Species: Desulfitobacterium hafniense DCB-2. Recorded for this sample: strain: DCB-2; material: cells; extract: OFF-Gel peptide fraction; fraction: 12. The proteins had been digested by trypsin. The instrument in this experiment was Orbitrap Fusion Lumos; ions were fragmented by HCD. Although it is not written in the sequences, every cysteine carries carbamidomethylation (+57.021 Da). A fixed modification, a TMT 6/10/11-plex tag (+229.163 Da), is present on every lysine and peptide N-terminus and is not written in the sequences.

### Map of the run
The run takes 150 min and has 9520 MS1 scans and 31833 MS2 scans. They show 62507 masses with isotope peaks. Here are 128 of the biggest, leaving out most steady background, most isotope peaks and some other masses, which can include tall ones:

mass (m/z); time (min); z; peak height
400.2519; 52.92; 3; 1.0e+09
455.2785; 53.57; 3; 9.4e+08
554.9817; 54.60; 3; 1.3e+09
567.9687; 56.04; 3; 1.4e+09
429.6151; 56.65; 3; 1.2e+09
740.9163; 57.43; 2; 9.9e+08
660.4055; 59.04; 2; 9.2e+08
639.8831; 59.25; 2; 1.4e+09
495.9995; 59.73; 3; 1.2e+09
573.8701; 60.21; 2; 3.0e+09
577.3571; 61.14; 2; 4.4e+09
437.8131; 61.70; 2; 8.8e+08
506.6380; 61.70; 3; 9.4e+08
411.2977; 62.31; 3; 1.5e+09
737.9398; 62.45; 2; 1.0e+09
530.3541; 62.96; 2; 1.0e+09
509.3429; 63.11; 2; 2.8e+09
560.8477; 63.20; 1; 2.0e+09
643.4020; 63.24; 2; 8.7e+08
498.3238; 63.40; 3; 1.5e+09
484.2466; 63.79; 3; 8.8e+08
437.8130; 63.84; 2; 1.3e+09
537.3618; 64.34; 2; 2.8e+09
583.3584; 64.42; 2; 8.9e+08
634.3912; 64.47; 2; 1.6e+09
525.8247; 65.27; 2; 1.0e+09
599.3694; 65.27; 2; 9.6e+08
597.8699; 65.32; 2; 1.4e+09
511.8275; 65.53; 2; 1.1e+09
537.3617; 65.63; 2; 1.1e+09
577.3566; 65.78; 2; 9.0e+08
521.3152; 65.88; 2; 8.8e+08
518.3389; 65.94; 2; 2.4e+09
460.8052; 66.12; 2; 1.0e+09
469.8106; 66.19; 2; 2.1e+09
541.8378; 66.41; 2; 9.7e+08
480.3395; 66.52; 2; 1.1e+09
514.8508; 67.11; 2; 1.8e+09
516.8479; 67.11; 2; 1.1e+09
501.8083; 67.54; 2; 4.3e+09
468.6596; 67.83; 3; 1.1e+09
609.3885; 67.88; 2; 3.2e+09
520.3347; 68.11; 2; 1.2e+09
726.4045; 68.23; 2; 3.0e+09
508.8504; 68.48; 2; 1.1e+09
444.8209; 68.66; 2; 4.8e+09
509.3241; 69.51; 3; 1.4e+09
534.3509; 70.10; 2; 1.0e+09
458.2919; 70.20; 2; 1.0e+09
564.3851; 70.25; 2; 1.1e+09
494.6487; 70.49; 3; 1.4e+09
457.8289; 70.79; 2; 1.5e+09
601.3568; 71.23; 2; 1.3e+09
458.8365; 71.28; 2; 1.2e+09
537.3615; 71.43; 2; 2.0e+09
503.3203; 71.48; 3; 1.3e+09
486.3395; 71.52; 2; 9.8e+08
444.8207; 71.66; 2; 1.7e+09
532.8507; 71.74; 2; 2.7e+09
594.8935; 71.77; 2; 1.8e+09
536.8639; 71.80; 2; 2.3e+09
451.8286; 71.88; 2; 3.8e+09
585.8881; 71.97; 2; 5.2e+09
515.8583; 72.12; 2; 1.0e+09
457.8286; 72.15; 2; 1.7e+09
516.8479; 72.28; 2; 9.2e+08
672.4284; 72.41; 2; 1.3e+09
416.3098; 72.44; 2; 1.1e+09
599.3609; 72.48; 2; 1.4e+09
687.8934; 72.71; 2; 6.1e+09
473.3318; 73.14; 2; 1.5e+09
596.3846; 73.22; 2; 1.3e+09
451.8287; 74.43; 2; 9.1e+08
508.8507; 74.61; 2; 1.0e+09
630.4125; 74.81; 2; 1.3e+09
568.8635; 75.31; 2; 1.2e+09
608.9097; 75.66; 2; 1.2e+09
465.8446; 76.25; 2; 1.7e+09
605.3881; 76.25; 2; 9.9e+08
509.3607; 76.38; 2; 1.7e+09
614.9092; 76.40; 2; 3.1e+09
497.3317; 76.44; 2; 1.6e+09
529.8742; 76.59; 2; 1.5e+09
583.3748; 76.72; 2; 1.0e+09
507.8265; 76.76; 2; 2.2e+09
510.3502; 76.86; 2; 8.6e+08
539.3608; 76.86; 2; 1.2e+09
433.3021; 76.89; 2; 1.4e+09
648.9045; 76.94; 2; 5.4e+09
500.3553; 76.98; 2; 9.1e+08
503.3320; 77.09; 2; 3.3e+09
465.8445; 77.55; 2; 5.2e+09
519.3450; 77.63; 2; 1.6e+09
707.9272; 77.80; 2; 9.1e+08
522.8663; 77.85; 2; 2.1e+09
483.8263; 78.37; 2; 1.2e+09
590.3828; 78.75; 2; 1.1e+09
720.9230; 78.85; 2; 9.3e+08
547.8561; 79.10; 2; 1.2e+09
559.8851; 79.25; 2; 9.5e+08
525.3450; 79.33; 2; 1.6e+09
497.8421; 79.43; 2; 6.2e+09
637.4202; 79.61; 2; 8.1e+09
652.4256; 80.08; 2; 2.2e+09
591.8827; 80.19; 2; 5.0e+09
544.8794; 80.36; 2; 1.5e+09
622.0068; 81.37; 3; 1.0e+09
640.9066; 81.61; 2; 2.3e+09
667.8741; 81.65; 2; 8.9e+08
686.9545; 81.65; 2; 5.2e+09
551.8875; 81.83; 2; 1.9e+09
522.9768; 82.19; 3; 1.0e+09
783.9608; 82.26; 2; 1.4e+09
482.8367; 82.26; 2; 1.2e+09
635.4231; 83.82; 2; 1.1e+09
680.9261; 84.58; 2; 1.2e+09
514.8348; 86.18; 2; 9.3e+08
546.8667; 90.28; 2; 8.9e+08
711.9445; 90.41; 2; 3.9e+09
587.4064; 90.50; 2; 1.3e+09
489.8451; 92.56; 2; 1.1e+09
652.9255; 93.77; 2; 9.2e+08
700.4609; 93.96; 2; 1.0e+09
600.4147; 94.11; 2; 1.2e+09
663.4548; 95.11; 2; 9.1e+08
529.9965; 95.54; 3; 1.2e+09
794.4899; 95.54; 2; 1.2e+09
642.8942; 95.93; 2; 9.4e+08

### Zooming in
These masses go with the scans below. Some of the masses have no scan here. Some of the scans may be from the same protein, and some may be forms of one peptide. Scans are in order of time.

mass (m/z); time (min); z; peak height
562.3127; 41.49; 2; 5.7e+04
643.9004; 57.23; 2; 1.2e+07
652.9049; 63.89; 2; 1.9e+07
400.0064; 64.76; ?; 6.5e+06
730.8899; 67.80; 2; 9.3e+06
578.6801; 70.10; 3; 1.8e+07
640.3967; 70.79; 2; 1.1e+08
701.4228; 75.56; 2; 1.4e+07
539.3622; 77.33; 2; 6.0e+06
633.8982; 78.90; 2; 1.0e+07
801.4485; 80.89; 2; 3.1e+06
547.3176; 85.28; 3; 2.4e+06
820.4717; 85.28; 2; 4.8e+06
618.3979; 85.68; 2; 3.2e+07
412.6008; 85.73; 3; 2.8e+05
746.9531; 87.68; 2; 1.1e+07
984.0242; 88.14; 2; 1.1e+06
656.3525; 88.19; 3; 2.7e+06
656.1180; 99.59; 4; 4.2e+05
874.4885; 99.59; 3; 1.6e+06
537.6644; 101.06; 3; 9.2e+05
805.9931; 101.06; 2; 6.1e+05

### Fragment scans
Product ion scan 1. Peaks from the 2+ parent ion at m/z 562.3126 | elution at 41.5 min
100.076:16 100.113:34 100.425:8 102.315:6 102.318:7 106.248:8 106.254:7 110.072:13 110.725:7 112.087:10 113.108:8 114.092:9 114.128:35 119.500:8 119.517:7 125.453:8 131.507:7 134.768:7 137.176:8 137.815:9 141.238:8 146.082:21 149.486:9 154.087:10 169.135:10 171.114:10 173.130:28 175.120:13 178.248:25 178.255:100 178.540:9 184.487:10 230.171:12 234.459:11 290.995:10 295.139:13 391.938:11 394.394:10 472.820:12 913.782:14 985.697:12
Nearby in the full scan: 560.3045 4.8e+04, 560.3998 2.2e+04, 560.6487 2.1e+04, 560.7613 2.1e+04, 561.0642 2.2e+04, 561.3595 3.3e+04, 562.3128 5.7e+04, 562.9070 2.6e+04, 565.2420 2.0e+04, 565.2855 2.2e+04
Matched peaks: none made
Top hit: unknown

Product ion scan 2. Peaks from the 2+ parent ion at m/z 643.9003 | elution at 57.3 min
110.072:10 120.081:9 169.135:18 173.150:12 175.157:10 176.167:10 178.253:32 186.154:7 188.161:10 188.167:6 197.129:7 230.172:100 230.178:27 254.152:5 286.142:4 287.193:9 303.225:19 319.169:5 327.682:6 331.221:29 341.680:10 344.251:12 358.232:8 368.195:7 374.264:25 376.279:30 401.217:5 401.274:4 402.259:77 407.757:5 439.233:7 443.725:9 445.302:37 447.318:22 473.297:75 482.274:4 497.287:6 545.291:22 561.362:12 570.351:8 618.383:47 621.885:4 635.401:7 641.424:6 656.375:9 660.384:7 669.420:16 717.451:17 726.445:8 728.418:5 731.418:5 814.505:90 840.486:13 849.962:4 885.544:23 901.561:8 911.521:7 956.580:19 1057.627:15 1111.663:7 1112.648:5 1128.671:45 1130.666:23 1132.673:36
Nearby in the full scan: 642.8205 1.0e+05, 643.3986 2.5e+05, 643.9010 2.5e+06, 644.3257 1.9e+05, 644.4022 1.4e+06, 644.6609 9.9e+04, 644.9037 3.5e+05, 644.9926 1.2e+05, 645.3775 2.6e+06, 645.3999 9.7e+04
Matched peaks: y1 376.279, y2 447.318, y3 561.362, y4 618.383, y5 717.451, y6 814.505, y6 2+ 407.757, y7 885.544, y8 956.580, b1 331.221, b2 402.259, b3 473.297, b4 570.351, b5 669.420, b6 726.445, b7 840.486, b8 911.521, a1 303.225, a2 374.264, a3 445.302, a5 641.424, internal PV-CO 169.135, internal PV 197.129, internal PVG 254.152, internal PVGN 368.195, internal PVGNA 439.233, tag ion 230.172
Top hit: TAAPVGNAK - 99%
Protein: GPR1/FUN34/yaaH family protein (Dhaf_2859, B8FXG3)

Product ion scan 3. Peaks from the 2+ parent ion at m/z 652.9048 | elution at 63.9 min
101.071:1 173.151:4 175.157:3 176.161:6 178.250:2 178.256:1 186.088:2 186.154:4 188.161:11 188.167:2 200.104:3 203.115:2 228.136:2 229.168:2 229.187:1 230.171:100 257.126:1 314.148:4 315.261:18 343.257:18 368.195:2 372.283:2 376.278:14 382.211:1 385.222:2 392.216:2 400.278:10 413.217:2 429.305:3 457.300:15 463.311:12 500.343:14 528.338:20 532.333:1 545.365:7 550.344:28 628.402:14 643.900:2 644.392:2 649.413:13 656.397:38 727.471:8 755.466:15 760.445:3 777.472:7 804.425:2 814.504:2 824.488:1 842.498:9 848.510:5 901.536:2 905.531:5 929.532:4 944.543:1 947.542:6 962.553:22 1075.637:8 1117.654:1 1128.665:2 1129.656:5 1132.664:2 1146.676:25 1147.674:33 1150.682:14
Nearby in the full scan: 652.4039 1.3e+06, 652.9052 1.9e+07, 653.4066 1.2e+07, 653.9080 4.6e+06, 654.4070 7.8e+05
Matched peaks: y1 376.278, y2 463.311, y3 550.344, y4 649.413, y5 777.472, y6 848.510, y7 905.531, y8 962.553, b1 343.257, b2 400.278, b3 457.300, b4 528.338, b5 656.397, b6 755.466, b7 842.498, b8 929.532, y3-H2O 532.333, y5-NH3 760.445, y8-H2O 944.543, b7-H2O 824.488, a1 315.261, a2 372.283, a3 429.305, a4 500.343, a5 628.402, a6 727.471, a7 814.504, a8 901.536, prec-H2O 2+ 643.900, prec-NH3 2+ 644.392, internal GGA 186.088, internal AQ 200.104, internal QV 228.136, internal GAQ 257.126, internal GGAQ 314.148, Q immonium 101.071, tag ion 230.171
Top hit: LGGAQVSSK - 99%
Protein: UDP-N-acetylenolpyruvoylglucosamine reductase (murB, B8FT55)

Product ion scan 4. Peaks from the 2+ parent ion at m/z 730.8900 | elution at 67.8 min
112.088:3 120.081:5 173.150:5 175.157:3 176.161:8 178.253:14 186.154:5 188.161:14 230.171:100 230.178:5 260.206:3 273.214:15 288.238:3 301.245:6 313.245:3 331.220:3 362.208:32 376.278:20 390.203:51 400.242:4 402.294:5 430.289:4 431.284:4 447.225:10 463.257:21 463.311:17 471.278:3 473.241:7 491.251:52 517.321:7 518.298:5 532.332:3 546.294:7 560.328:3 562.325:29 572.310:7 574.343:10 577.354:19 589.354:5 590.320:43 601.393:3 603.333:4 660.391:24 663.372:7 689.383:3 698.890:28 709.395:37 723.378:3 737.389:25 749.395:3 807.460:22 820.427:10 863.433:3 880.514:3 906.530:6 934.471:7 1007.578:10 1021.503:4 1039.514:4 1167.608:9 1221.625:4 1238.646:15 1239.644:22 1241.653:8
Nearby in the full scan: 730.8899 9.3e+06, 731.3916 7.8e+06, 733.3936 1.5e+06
Matched peaks: y1 376.278, y2 463.311, y3 577.354, b1 390.203, b2 491.251, b3 590.320, b4 737.389, y3-NH3 560.328, y4-CH4SO 660.391, y5-CH4SO 807.460, y6-CH4SO 906.530, y7-CH4SO 1007.578, b2-H2O 473.241, b3-H2O 572.310, b5-CH4SO 820.427, b6-CH4SO 934.471, b7-CH4SO 1021.503, a1 362.208, a2 463.257, a3 562.325, a4 709.395, prec-CH4SO 2+ 698.890, F immonium 120.081, tag ion 230.171
Top hit: CTVFM[+15.9949]NSK - 99%
Protein: CoA-substrate-specific enzyme activase (Dhaf_2933, B8FYN3)

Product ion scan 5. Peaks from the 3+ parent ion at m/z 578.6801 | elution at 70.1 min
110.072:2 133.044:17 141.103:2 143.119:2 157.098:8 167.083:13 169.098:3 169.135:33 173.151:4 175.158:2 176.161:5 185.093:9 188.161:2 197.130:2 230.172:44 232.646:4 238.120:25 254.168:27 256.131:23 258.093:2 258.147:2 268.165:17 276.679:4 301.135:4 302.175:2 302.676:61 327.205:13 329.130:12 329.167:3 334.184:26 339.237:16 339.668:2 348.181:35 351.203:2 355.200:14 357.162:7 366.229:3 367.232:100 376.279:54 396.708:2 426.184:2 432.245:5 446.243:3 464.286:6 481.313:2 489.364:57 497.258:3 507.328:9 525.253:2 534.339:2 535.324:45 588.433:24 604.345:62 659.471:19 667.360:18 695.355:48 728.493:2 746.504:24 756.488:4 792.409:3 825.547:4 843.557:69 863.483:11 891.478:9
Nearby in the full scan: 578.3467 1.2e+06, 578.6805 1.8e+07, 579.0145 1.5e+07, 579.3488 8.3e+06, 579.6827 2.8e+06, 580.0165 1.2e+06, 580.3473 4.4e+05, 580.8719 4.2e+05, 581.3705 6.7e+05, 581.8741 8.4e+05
Matched peaks: y1 376.279, y2 489.364, y3 588.433, y4 659.471, y5 746.504, y6 843.557, b1 367.232, b2 464.286, b2 2+ 232.646, b3 535.324, b3 2+ 268.165, b4 695.355, b4 2+ 348.181, b5 792.409, b5 2+ 396.708, b6 891.478, b6 2+ 446.243, y5-H2O 728.493, y6-H2O 825.547, a1 339.237, a3 507.328, a4 667.360, a6 863.483, internal PA-CO 141.103, internal PS-CO 157.098, internal PS-H2O 167.083, internal PA 169.098, internal PV-CO 169.135, internal PS 185.093, internal PV 197.130, internal PSA-H2O 238.120, internal PSA 256.131, internal CP 258.093, internal SAV 258.147, internal PAC 329.130, internal VPSA 355.200, internal CPV 357.162, internal PACP 426.184, internal PACPV 525.253, H immonium 110.072, C(cam) immonium 133.044, tag ion 230.172
Top hit: HPACPVPSAVIK - 99%
Protein: Uncharacterized protein (Dhaf_1738, B8FPX0)

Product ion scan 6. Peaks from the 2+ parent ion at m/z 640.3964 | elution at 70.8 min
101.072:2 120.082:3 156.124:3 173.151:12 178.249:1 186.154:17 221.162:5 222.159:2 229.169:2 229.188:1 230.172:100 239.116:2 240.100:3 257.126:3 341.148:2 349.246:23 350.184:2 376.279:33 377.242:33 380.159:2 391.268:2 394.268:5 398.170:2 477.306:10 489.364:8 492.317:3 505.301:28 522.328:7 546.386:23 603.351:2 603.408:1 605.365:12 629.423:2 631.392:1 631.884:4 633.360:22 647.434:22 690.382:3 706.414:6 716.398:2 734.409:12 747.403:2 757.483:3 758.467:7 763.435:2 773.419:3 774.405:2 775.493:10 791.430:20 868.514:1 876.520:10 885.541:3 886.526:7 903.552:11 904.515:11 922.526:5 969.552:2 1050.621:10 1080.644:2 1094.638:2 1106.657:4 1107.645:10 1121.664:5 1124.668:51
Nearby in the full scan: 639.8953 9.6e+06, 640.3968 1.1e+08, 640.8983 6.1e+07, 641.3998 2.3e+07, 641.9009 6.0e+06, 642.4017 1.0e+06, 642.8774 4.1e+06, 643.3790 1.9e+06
Matched peaks: y1 376.279, y2 489.364, y3 546.386, y4 647.434, y5 775.493, y6 903.552, b1 377.242, b2 505.301, b3 633.360, b4 734.409, b5 791.430, b6 904.515, y4-H2O 629.423, y5-H2O 757.483, y5-NH3 758.467, y6-H2O 885.541, y6-NH3 886.526, b4-H2O 716.398, b5-H2O 773.419, b5-NH3 774.405, a1 349.246, a2 477.306, a3 605.365, a4 706.414, a5 763.435, a6 876.520, prec-H2O 2+ 631.392, prec-NH3 2+ 631.884, internal QQ 257.126, Q immonium 101.072, F immonium 120.082, tag ion 230.172
Top hit: FQQTGIK - 99%
Protein: Probable membrane transporter protein (Dhaf_3156, B8G1C6)

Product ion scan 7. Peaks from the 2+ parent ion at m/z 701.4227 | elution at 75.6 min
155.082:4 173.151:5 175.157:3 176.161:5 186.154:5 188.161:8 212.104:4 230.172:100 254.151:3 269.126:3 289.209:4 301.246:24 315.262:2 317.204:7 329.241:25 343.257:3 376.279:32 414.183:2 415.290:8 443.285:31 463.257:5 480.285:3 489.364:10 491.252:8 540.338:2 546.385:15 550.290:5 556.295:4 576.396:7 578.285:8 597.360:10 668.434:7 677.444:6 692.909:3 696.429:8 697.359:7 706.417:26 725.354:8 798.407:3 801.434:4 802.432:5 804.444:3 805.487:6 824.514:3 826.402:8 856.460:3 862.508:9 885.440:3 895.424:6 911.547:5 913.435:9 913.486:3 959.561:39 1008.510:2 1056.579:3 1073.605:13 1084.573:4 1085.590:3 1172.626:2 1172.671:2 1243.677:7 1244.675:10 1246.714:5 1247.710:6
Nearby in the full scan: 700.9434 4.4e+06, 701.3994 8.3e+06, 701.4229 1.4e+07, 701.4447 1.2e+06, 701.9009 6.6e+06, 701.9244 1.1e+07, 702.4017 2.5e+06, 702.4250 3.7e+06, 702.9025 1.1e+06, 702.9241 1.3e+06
Matched peaks: y1 376.279, y2 489.364, y3 546.385, y4 706.417, y5 805.487, y6 862.508, y7 959.561, y7 2+ 480.285, y8 1073.605, b1 329.241, b2 443.285, b3 540.338, b4 597.360, b5 696.429, b6 856.460, b7 913.486, y8-NH3 1056.579, a1 301.246, a2 415.290, a5 668.434, prec-NH3 2+ 692.909, internal PG 155.082, internal NP 212.104, internal PGV 254.151, internal NPG 269.126, internal PGVC 414.183, tag ion 230.172
Top hit: VNPGVCGLK - 99%
Protein: Uncharacterized protein (Dhaf_1738, B8FPX0)

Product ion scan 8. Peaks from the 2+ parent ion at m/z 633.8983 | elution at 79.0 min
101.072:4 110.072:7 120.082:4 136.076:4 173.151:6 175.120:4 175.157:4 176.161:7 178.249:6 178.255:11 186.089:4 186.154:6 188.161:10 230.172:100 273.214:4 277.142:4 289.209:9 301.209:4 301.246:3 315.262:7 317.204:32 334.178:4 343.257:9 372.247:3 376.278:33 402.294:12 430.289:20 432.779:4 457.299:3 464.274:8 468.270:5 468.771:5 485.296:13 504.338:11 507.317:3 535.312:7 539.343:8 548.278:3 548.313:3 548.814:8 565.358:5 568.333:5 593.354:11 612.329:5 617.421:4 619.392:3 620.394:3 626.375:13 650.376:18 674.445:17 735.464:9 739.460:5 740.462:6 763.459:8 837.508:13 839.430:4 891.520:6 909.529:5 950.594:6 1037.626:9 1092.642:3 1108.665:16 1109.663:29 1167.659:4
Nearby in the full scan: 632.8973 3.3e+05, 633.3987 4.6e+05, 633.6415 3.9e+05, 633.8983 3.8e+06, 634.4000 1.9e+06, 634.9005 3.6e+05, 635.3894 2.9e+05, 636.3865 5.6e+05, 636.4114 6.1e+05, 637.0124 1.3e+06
Matched peaks: y1 376.278, y5 837.508, b1 343.257, b2 430.289, b6 891.520, a1 315.262, a2 402.294, F immonium 120.082, tag ion 230.172
Top hit: LSNSLFK - 45%
Protein: PAS modulated sigma54 specific transcriptional regulator, Fis family (Dhaf_1867, B8FQL8), if the peptide is right
Probable second peptide in the scan: SPAM[+15.9949]QTGQLISYK, 3+, precursor 633.36. Ions: b3 485.296, y2 539.343, y3 626.375, y4 739.460, y7 1037.626

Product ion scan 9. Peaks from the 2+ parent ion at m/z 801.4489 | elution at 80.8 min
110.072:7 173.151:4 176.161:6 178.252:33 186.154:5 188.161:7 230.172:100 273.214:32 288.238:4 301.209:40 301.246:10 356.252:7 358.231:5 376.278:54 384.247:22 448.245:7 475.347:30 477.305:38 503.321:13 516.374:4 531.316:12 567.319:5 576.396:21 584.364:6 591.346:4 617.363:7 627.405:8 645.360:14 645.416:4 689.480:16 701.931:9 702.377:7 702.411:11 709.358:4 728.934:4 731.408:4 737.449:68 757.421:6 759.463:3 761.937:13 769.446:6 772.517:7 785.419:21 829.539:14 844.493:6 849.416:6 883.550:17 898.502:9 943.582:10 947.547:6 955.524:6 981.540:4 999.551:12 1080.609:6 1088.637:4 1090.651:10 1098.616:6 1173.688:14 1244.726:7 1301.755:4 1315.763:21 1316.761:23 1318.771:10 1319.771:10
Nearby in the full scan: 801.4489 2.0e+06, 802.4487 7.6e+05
Matched peaks: y1 376.278, y2 475.347, y3 576.396, y4 689.480, b1 301.209, b2 448.245, b4 709.358, y5-CH4SO 772.517, y6-CH4SO 829.539, y7-CH4SO 943.582, y8-CH4SO 1090.651, b2-CH4SO 384.247, b3-CH4SO 531.316, b4-CH4SO 645.360, b5-CH4SO 702.377, b6-CH4SO 849.416, a1 273.214, a3 567.319, prec-CH4SO 2+ 769.446, tag ion 230.172
Top hit: AM[+15.9949]FNGM[+15.9949]LTVK - 90%
Protein: CoA-substrate-specific enzyme activase (Dhaf_2933, B8FYN3)

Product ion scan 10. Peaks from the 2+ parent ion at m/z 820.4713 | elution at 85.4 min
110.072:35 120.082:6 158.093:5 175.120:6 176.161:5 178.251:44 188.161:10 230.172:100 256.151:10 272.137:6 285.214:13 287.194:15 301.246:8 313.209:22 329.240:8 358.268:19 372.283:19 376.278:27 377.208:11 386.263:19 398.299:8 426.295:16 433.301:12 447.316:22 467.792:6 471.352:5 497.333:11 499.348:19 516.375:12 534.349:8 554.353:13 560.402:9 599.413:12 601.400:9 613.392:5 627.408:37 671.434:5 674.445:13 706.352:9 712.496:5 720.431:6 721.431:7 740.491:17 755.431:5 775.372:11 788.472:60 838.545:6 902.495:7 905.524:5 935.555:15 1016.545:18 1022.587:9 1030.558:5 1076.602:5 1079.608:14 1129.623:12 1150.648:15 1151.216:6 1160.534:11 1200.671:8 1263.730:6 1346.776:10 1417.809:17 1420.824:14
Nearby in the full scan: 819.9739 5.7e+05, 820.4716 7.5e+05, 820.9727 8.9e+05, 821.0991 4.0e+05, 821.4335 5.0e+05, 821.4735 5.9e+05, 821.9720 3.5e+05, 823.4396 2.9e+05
Matched peaks: y1 376.278, y2 447.316, y3 560.402, y4 674.445, y7 935.555, y8 1022.587, y9 1079.608, y10 1150.648, y11 1263.730, b1 377.208, y1-H2O 358.268, b2-CH4SO 426.295, b3-CH4SO 497.333, b4-CH4SO 554.353, b7-CH4SO 755.431, b8-CH4SO 902.495, b9-CH4SO 1016.545, b10-CH4SO 1129.623, b11-CH4SO 1200.671, prec-CH4SO 2+ 788.472, F immonium 120.082, tag ion 230.172
Top hit: M[+15.9949]IAGSGGFNLAK - 99%
Protein: CoA-substrate-specific enzyme activase (Dhaf_2933, B8FYN3)

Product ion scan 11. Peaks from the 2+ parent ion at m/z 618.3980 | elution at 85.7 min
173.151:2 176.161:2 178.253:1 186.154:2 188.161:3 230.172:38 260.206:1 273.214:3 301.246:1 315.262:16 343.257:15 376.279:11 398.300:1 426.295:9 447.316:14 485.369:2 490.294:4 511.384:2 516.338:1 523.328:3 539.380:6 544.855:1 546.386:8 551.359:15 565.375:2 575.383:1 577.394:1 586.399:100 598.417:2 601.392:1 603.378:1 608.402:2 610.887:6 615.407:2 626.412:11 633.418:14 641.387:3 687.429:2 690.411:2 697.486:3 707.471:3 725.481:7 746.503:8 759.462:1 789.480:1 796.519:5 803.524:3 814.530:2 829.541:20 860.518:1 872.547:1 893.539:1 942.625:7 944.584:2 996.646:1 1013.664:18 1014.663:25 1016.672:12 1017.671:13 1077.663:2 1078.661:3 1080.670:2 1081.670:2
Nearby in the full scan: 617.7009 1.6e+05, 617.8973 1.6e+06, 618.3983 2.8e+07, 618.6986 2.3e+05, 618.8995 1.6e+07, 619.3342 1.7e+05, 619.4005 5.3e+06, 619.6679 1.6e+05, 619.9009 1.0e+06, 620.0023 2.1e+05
Matched peaks: y1 376.279, y2 447.316, y3 546.386, y4 633.418, y5 746.503, y6 893.539, b1 343.257, b2 490.294, b3 603.378, b4 690.411, b5 789.480, b6 860.518, y4-H2O 615.407, y6-CH4SO 829.541, b2-CH4SO 426.295, b3-CH4SO 539.380, b4-CH4SO 626.412, b5-CH4SO 725.481, b6-CH4SO 796.519, a1 315.262, a3 575.383, prec-CH4SO 2+ 586.399, tag ion 230.172
Top hit: LM[+15.9949]LSVAK - 99%
Protein: CoA-substrate-specific enzyme activase (Dhaf_2933, B8FYN3)

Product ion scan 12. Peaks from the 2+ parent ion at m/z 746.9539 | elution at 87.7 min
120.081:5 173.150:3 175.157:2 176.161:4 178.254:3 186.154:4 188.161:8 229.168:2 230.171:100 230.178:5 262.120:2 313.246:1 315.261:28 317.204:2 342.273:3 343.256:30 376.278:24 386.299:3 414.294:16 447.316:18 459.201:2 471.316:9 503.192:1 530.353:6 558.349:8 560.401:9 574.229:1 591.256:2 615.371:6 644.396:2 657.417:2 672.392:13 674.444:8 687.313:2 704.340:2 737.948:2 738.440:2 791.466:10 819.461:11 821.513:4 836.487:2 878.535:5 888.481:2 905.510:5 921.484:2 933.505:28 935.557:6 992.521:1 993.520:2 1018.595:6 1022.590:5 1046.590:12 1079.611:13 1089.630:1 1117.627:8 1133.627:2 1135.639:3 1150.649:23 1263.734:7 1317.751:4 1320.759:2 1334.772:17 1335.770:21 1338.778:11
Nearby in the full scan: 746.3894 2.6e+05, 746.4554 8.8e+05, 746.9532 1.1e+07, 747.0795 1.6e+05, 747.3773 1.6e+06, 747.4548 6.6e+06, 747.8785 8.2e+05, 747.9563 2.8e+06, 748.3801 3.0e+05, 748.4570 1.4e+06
Against scan 10, this peptide measures about 147.03 Da lighter. Recurring here: scan 10's y1, y2, y3, y4, y7, y8, y9 and y10.
Matched peaks: y1 376.278, y2 447.316, y3 560.401, y4 674.444, y5 821.513, y6 878.535, y7 935.557, y8 1022.590, y9 1079.611, y10 1150.649, b1 343.256, b2 414.294, b3 471.316, b4 558.349, b5 615.371, b6 672.392, b7 819.461, b8 933.505, b9 1046.590, b10 1117.627, y4-NH3 657.417, y10-NH3 1133.627, a1 315.261, a2 386.299, a4 530.353, a6 644.396, a7 791.466, a8 905.510, a9 1018.595, a10 1089.630, prec-H2O 2+ 737.948, prec-NH3 2+ 738.440, internal FN 262.120, F immonium 120.081, tag ion 230.171
Top hit: IAGSGGFNLAK - 99%
Protein: CoA-substrate-specific enzyme activase (Dhaf_2933, B8FYN3)

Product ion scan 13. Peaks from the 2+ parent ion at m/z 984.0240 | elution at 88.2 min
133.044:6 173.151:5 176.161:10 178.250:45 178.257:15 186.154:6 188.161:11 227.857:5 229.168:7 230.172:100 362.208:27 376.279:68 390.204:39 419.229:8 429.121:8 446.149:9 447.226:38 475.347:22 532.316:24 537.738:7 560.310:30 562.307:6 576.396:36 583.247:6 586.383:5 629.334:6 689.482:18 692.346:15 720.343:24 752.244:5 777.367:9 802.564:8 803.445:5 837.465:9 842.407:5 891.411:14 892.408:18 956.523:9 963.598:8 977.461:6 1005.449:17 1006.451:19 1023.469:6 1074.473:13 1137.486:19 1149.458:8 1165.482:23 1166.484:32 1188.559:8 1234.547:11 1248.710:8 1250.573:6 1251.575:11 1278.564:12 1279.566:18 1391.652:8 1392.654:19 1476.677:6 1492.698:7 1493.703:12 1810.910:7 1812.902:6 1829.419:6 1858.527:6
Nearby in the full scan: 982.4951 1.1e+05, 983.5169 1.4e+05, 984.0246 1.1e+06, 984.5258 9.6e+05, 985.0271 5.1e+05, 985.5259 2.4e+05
Matched peaks: y1 376.279, y2 475.347, y3 576.396, y4 689.482, y5 802.564, b1 390.204, b2 447.226, b3 560.310, b4 720.343, b5 777.367, b6 891.411, b7 1005.449, b8 1165.482, b9 1278.564, b10 1391.652, b11 1492.698, a1 362.208, a2 419.229, a3 532.316, a4 692.346, a7 977.461, a8 1137.486, a9 1250.573, internal CGNN 446.149, C(cam) immonium 133.044, tag ion 230.172, b7 13C 1006.451, b8 13C 1166.484, b9 13C 1279.566, b11 13C 1493.703
Top hit: CGLCGNNCLLTVK - 99%
Protein: CoA-substrate-specific enzyme activase (Dhaf_2933, B8FYN3)

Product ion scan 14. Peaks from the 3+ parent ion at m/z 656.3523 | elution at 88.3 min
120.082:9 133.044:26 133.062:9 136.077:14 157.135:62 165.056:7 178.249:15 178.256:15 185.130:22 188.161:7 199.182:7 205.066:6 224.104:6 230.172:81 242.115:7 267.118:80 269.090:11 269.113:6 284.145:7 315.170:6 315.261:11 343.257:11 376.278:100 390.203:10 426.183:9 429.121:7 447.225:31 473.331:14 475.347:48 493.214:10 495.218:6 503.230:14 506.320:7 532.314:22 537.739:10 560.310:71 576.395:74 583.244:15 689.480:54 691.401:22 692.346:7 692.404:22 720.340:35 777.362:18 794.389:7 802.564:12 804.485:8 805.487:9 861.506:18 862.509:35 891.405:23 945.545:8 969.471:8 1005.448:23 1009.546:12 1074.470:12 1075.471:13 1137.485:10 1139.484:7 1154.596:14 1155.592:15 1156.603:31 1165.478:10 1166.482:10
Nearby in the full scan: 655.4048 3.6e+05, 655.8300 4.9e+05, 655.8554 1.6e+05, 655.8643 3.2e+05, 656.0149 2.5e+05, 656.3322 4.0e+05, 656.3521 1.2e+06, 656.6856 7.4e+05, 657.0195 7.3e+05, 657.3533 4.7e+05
The same neutral mass as scan 13, in a different charge state and at about the same time. The peaks in common include that scan's b6, b7, b8, y1, y2, y3, y4 and y5.
Matched peaks: y1 376.278, y2 475.347, y3 576.395, y4 689.480, y5 802.564, b1 390.203, b2 447.225, b3 560.310, b4 720.340, b5 777.362, b6 891.405, b7 1005.448, b8 1165.478, a3 532.314, a4 692.346, a8 1137.485, C(cam) immonium 133.044, tag ion 230.172, b8 13C 1166.482
Top hit: CGLCGNNCLLTVK - 99%
Protein: CoA-substrate-specific enzyme activase (Dhaf_2933, B8FYN3)

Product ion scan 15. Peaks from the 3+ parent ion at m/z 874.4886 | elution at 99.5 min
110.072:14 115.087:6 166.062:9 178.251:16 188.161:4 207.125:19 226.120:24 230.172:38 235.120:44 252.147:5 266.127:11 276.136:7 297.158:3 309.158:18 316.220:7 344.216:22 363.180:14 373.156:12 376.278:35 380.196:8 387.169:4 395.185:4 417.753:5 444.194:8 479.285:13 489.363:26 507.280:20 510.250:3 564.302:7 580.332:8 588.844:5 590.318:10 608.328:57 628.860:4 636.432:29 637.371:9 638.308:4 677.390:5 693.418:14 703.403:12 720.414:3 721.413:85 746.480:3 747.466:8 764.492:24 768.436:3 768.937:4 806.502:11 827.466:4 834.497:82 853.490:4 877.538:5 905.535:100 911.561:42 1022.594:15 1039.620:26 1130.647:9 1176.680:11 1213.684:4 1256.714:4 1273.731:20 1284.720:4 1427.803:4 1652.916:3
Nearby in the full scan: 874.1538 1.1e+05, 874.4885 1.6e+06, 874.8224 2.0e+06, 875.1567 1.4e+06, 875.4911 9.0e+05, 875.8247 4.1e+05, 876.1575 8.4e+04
Matched peaks: y1 376.278, y2 489.363, y3 636.432, y4 764.492, y5 911.561, y6 1039.620, y7 1176.680, y7 2+ 588.844, y8 1273.731, y8 2+ 637.371, b1 344.216, b2 507.280, b3 608.328, b4 721.413, b5 834.497, b6 905.535, b8 1130.647, y4-H2O 746.480, y4-NH3 747.466, y6-NH3 1022.594, y8-NH3 1256.714, y8-NH3 2+ 628.860, y10-CH4SO 1427.803, y12-CH4SO 1652.916, b3-H2O 590.318, b4-H2O 703.403, b9-CH4SO 1213.684, b10-CH4SO 1284.720, a1 316.220, a2 479.285, a3 580.332, a4 693.418, a5 806.502, a6 877.538, internal PH-CO 207.125, internal PQ 226.120, internal PH 235.120, internal HQ 266.127, internal QF 276.136, internal APQ 297.158, internal PHQ 363.180, internal PQM[+15.9949] 373.156, internal APQM[+15.9949] 444.194, internal PHQF 510.250, internal PHQFQ 638.308, H immonium 110.072, tag ion 230.172
Top hit: NYTIIAPQM[+15.9949]APHQFQFLK - 99%
Protein: CoA-substrate-specific enzyme activase (Dhaf_2933, B8FYN3)

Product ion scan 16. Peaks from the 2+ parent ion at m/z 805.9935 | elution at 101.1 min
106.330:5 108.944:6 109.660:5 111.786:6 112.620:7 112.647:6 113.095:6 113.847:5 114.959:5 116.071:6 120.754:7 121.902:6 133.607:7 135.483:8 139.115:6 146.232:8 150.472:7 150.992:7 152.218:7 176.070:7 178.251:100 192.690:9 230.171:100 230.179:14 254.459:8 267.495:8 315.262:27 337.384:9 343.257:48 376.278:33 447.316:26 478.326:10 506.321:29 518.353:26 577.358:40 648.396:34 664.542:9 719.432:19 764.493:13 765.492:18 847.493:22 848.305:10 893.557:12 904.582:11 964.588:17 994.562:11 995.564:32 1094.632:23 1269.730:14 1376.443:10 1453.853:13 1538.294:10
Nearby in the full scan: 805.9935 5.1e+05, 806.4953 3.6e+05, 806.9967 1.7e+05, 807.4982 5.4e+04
Matched peaks: y1 376.278, y2 447.316, y3 518.353, y5 764.493, b1 343.257, b2 506.321, b3 577.358, b4 648.396, b5 719.432, b6 847.493, b7 994.562, a1 315.262, a2 478.326, tag ion 230.171
Top hit: LYAAAQFVAAK - 99%
Protein: CoA-substrate-specific enzyme activase (Dhaf_2933, B8FYN3)

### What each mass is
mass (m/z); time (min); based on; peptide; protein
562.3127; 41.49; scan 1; unknown; -
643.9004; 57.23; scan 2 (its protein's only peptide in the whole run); TAAPVGNAK; GPR1/FUN34/yaaH family protein (B8FXG3) (rests on one peptide)
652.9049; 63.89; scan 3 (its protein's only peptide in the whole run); LGGAQVSSK; murB (rests on one peptide)
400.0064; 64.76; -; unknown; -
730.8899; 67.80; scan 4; CTVFM[+15.9949]NSK; CoA-substrate-specific enzyme activase (B8FYN3)
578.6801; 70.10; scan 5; HPACPVPSAVIK; Uncharacterized protein (B8FPX0)
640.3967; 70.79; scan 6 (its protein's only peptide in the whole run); FQQTGIK; Probable membrane transporter protein (B8G1C6) (rests on one peptide)
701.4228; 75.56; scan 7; VNPGVCGLK; Uncharacterized protein (B8FPX0)
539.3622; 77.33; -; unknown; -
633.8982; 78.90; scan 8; LSNSLFK (only a guess); PAS modulated sigma54 specific transcriptional regulator, Fis family (B8FQL8), if the peptide is right
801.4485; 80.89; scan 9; AM[+15.9949]FNGM[+15.9949]LTVK; CoA-substrate-specific enzyme activase (B8FYN3)
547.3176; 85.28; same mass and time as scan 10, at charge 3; M[+15.9949]IAGSGGFNLAK; CoA-substrate-specific enzyme activase (B8FYN3)
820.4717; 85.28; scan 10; M[+15.9949]IAGSGGFNLAK; CoA-substrate-specific enzyme activase (B8FYN3)
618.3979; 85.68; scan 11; LM[+15.9949]LSVAK; CoA-substrate-specific enzyme activase (B8FYN3)
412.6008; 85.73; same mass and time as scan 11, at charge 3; LM[+15.9949]LSVAK; CoA-substrate-specific enzyme activase (B8FYN3)
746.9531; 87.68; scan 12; IAGSGGFNLAK; CoA-substrate-specific enzyme activase (B8FYN3)
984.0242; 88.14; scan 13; CGLCGNNCLLTVK; CoA-substrate-specific enzyme activase (B8FYN3)
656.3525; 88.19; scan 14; CGLCGNNCLLTVK; CoA-substrate-specific enzyme activase (B8FYN3)
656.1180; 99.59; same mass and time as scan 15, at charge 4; NYTIIAPQM[+15.9949]APHQFQFLK; CoA-substrate-specific enzyme activase (B8FYN3)
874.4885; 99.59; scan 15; NYTIIAPQM[+15.9949]APHQFQFLK; CoA-substrate-specific enzyme activase (B8FYN3)
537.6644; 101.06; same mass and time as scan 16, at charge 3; LYAAAQFVAAK; CoA-substrate-specific enzyme activase (B8FYN3)
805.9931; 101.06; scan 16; LYAAAQFVAAK; CoA-substrate-specific enzyme activase (B8FYN3)

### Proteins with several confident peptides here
- Scans 4, 9, 10, 11, 12, 13, 14, 15 and 16: 8 peptides of CoA-substrate-specific enzyme activase (Dhaf_2933, B8FYN3). These scans cover residues 62-73, 484-491, 606-618, 913-923, 1011-1028, 1276-1285 and 1399-1405 of its 1415 residues.
- Scans 5 and 7: 2 peptides of Uncharacterized protein (Dhaf_1738, B8FPX0). These scans cover residues 6-14 and 73-84 of its 105 residues.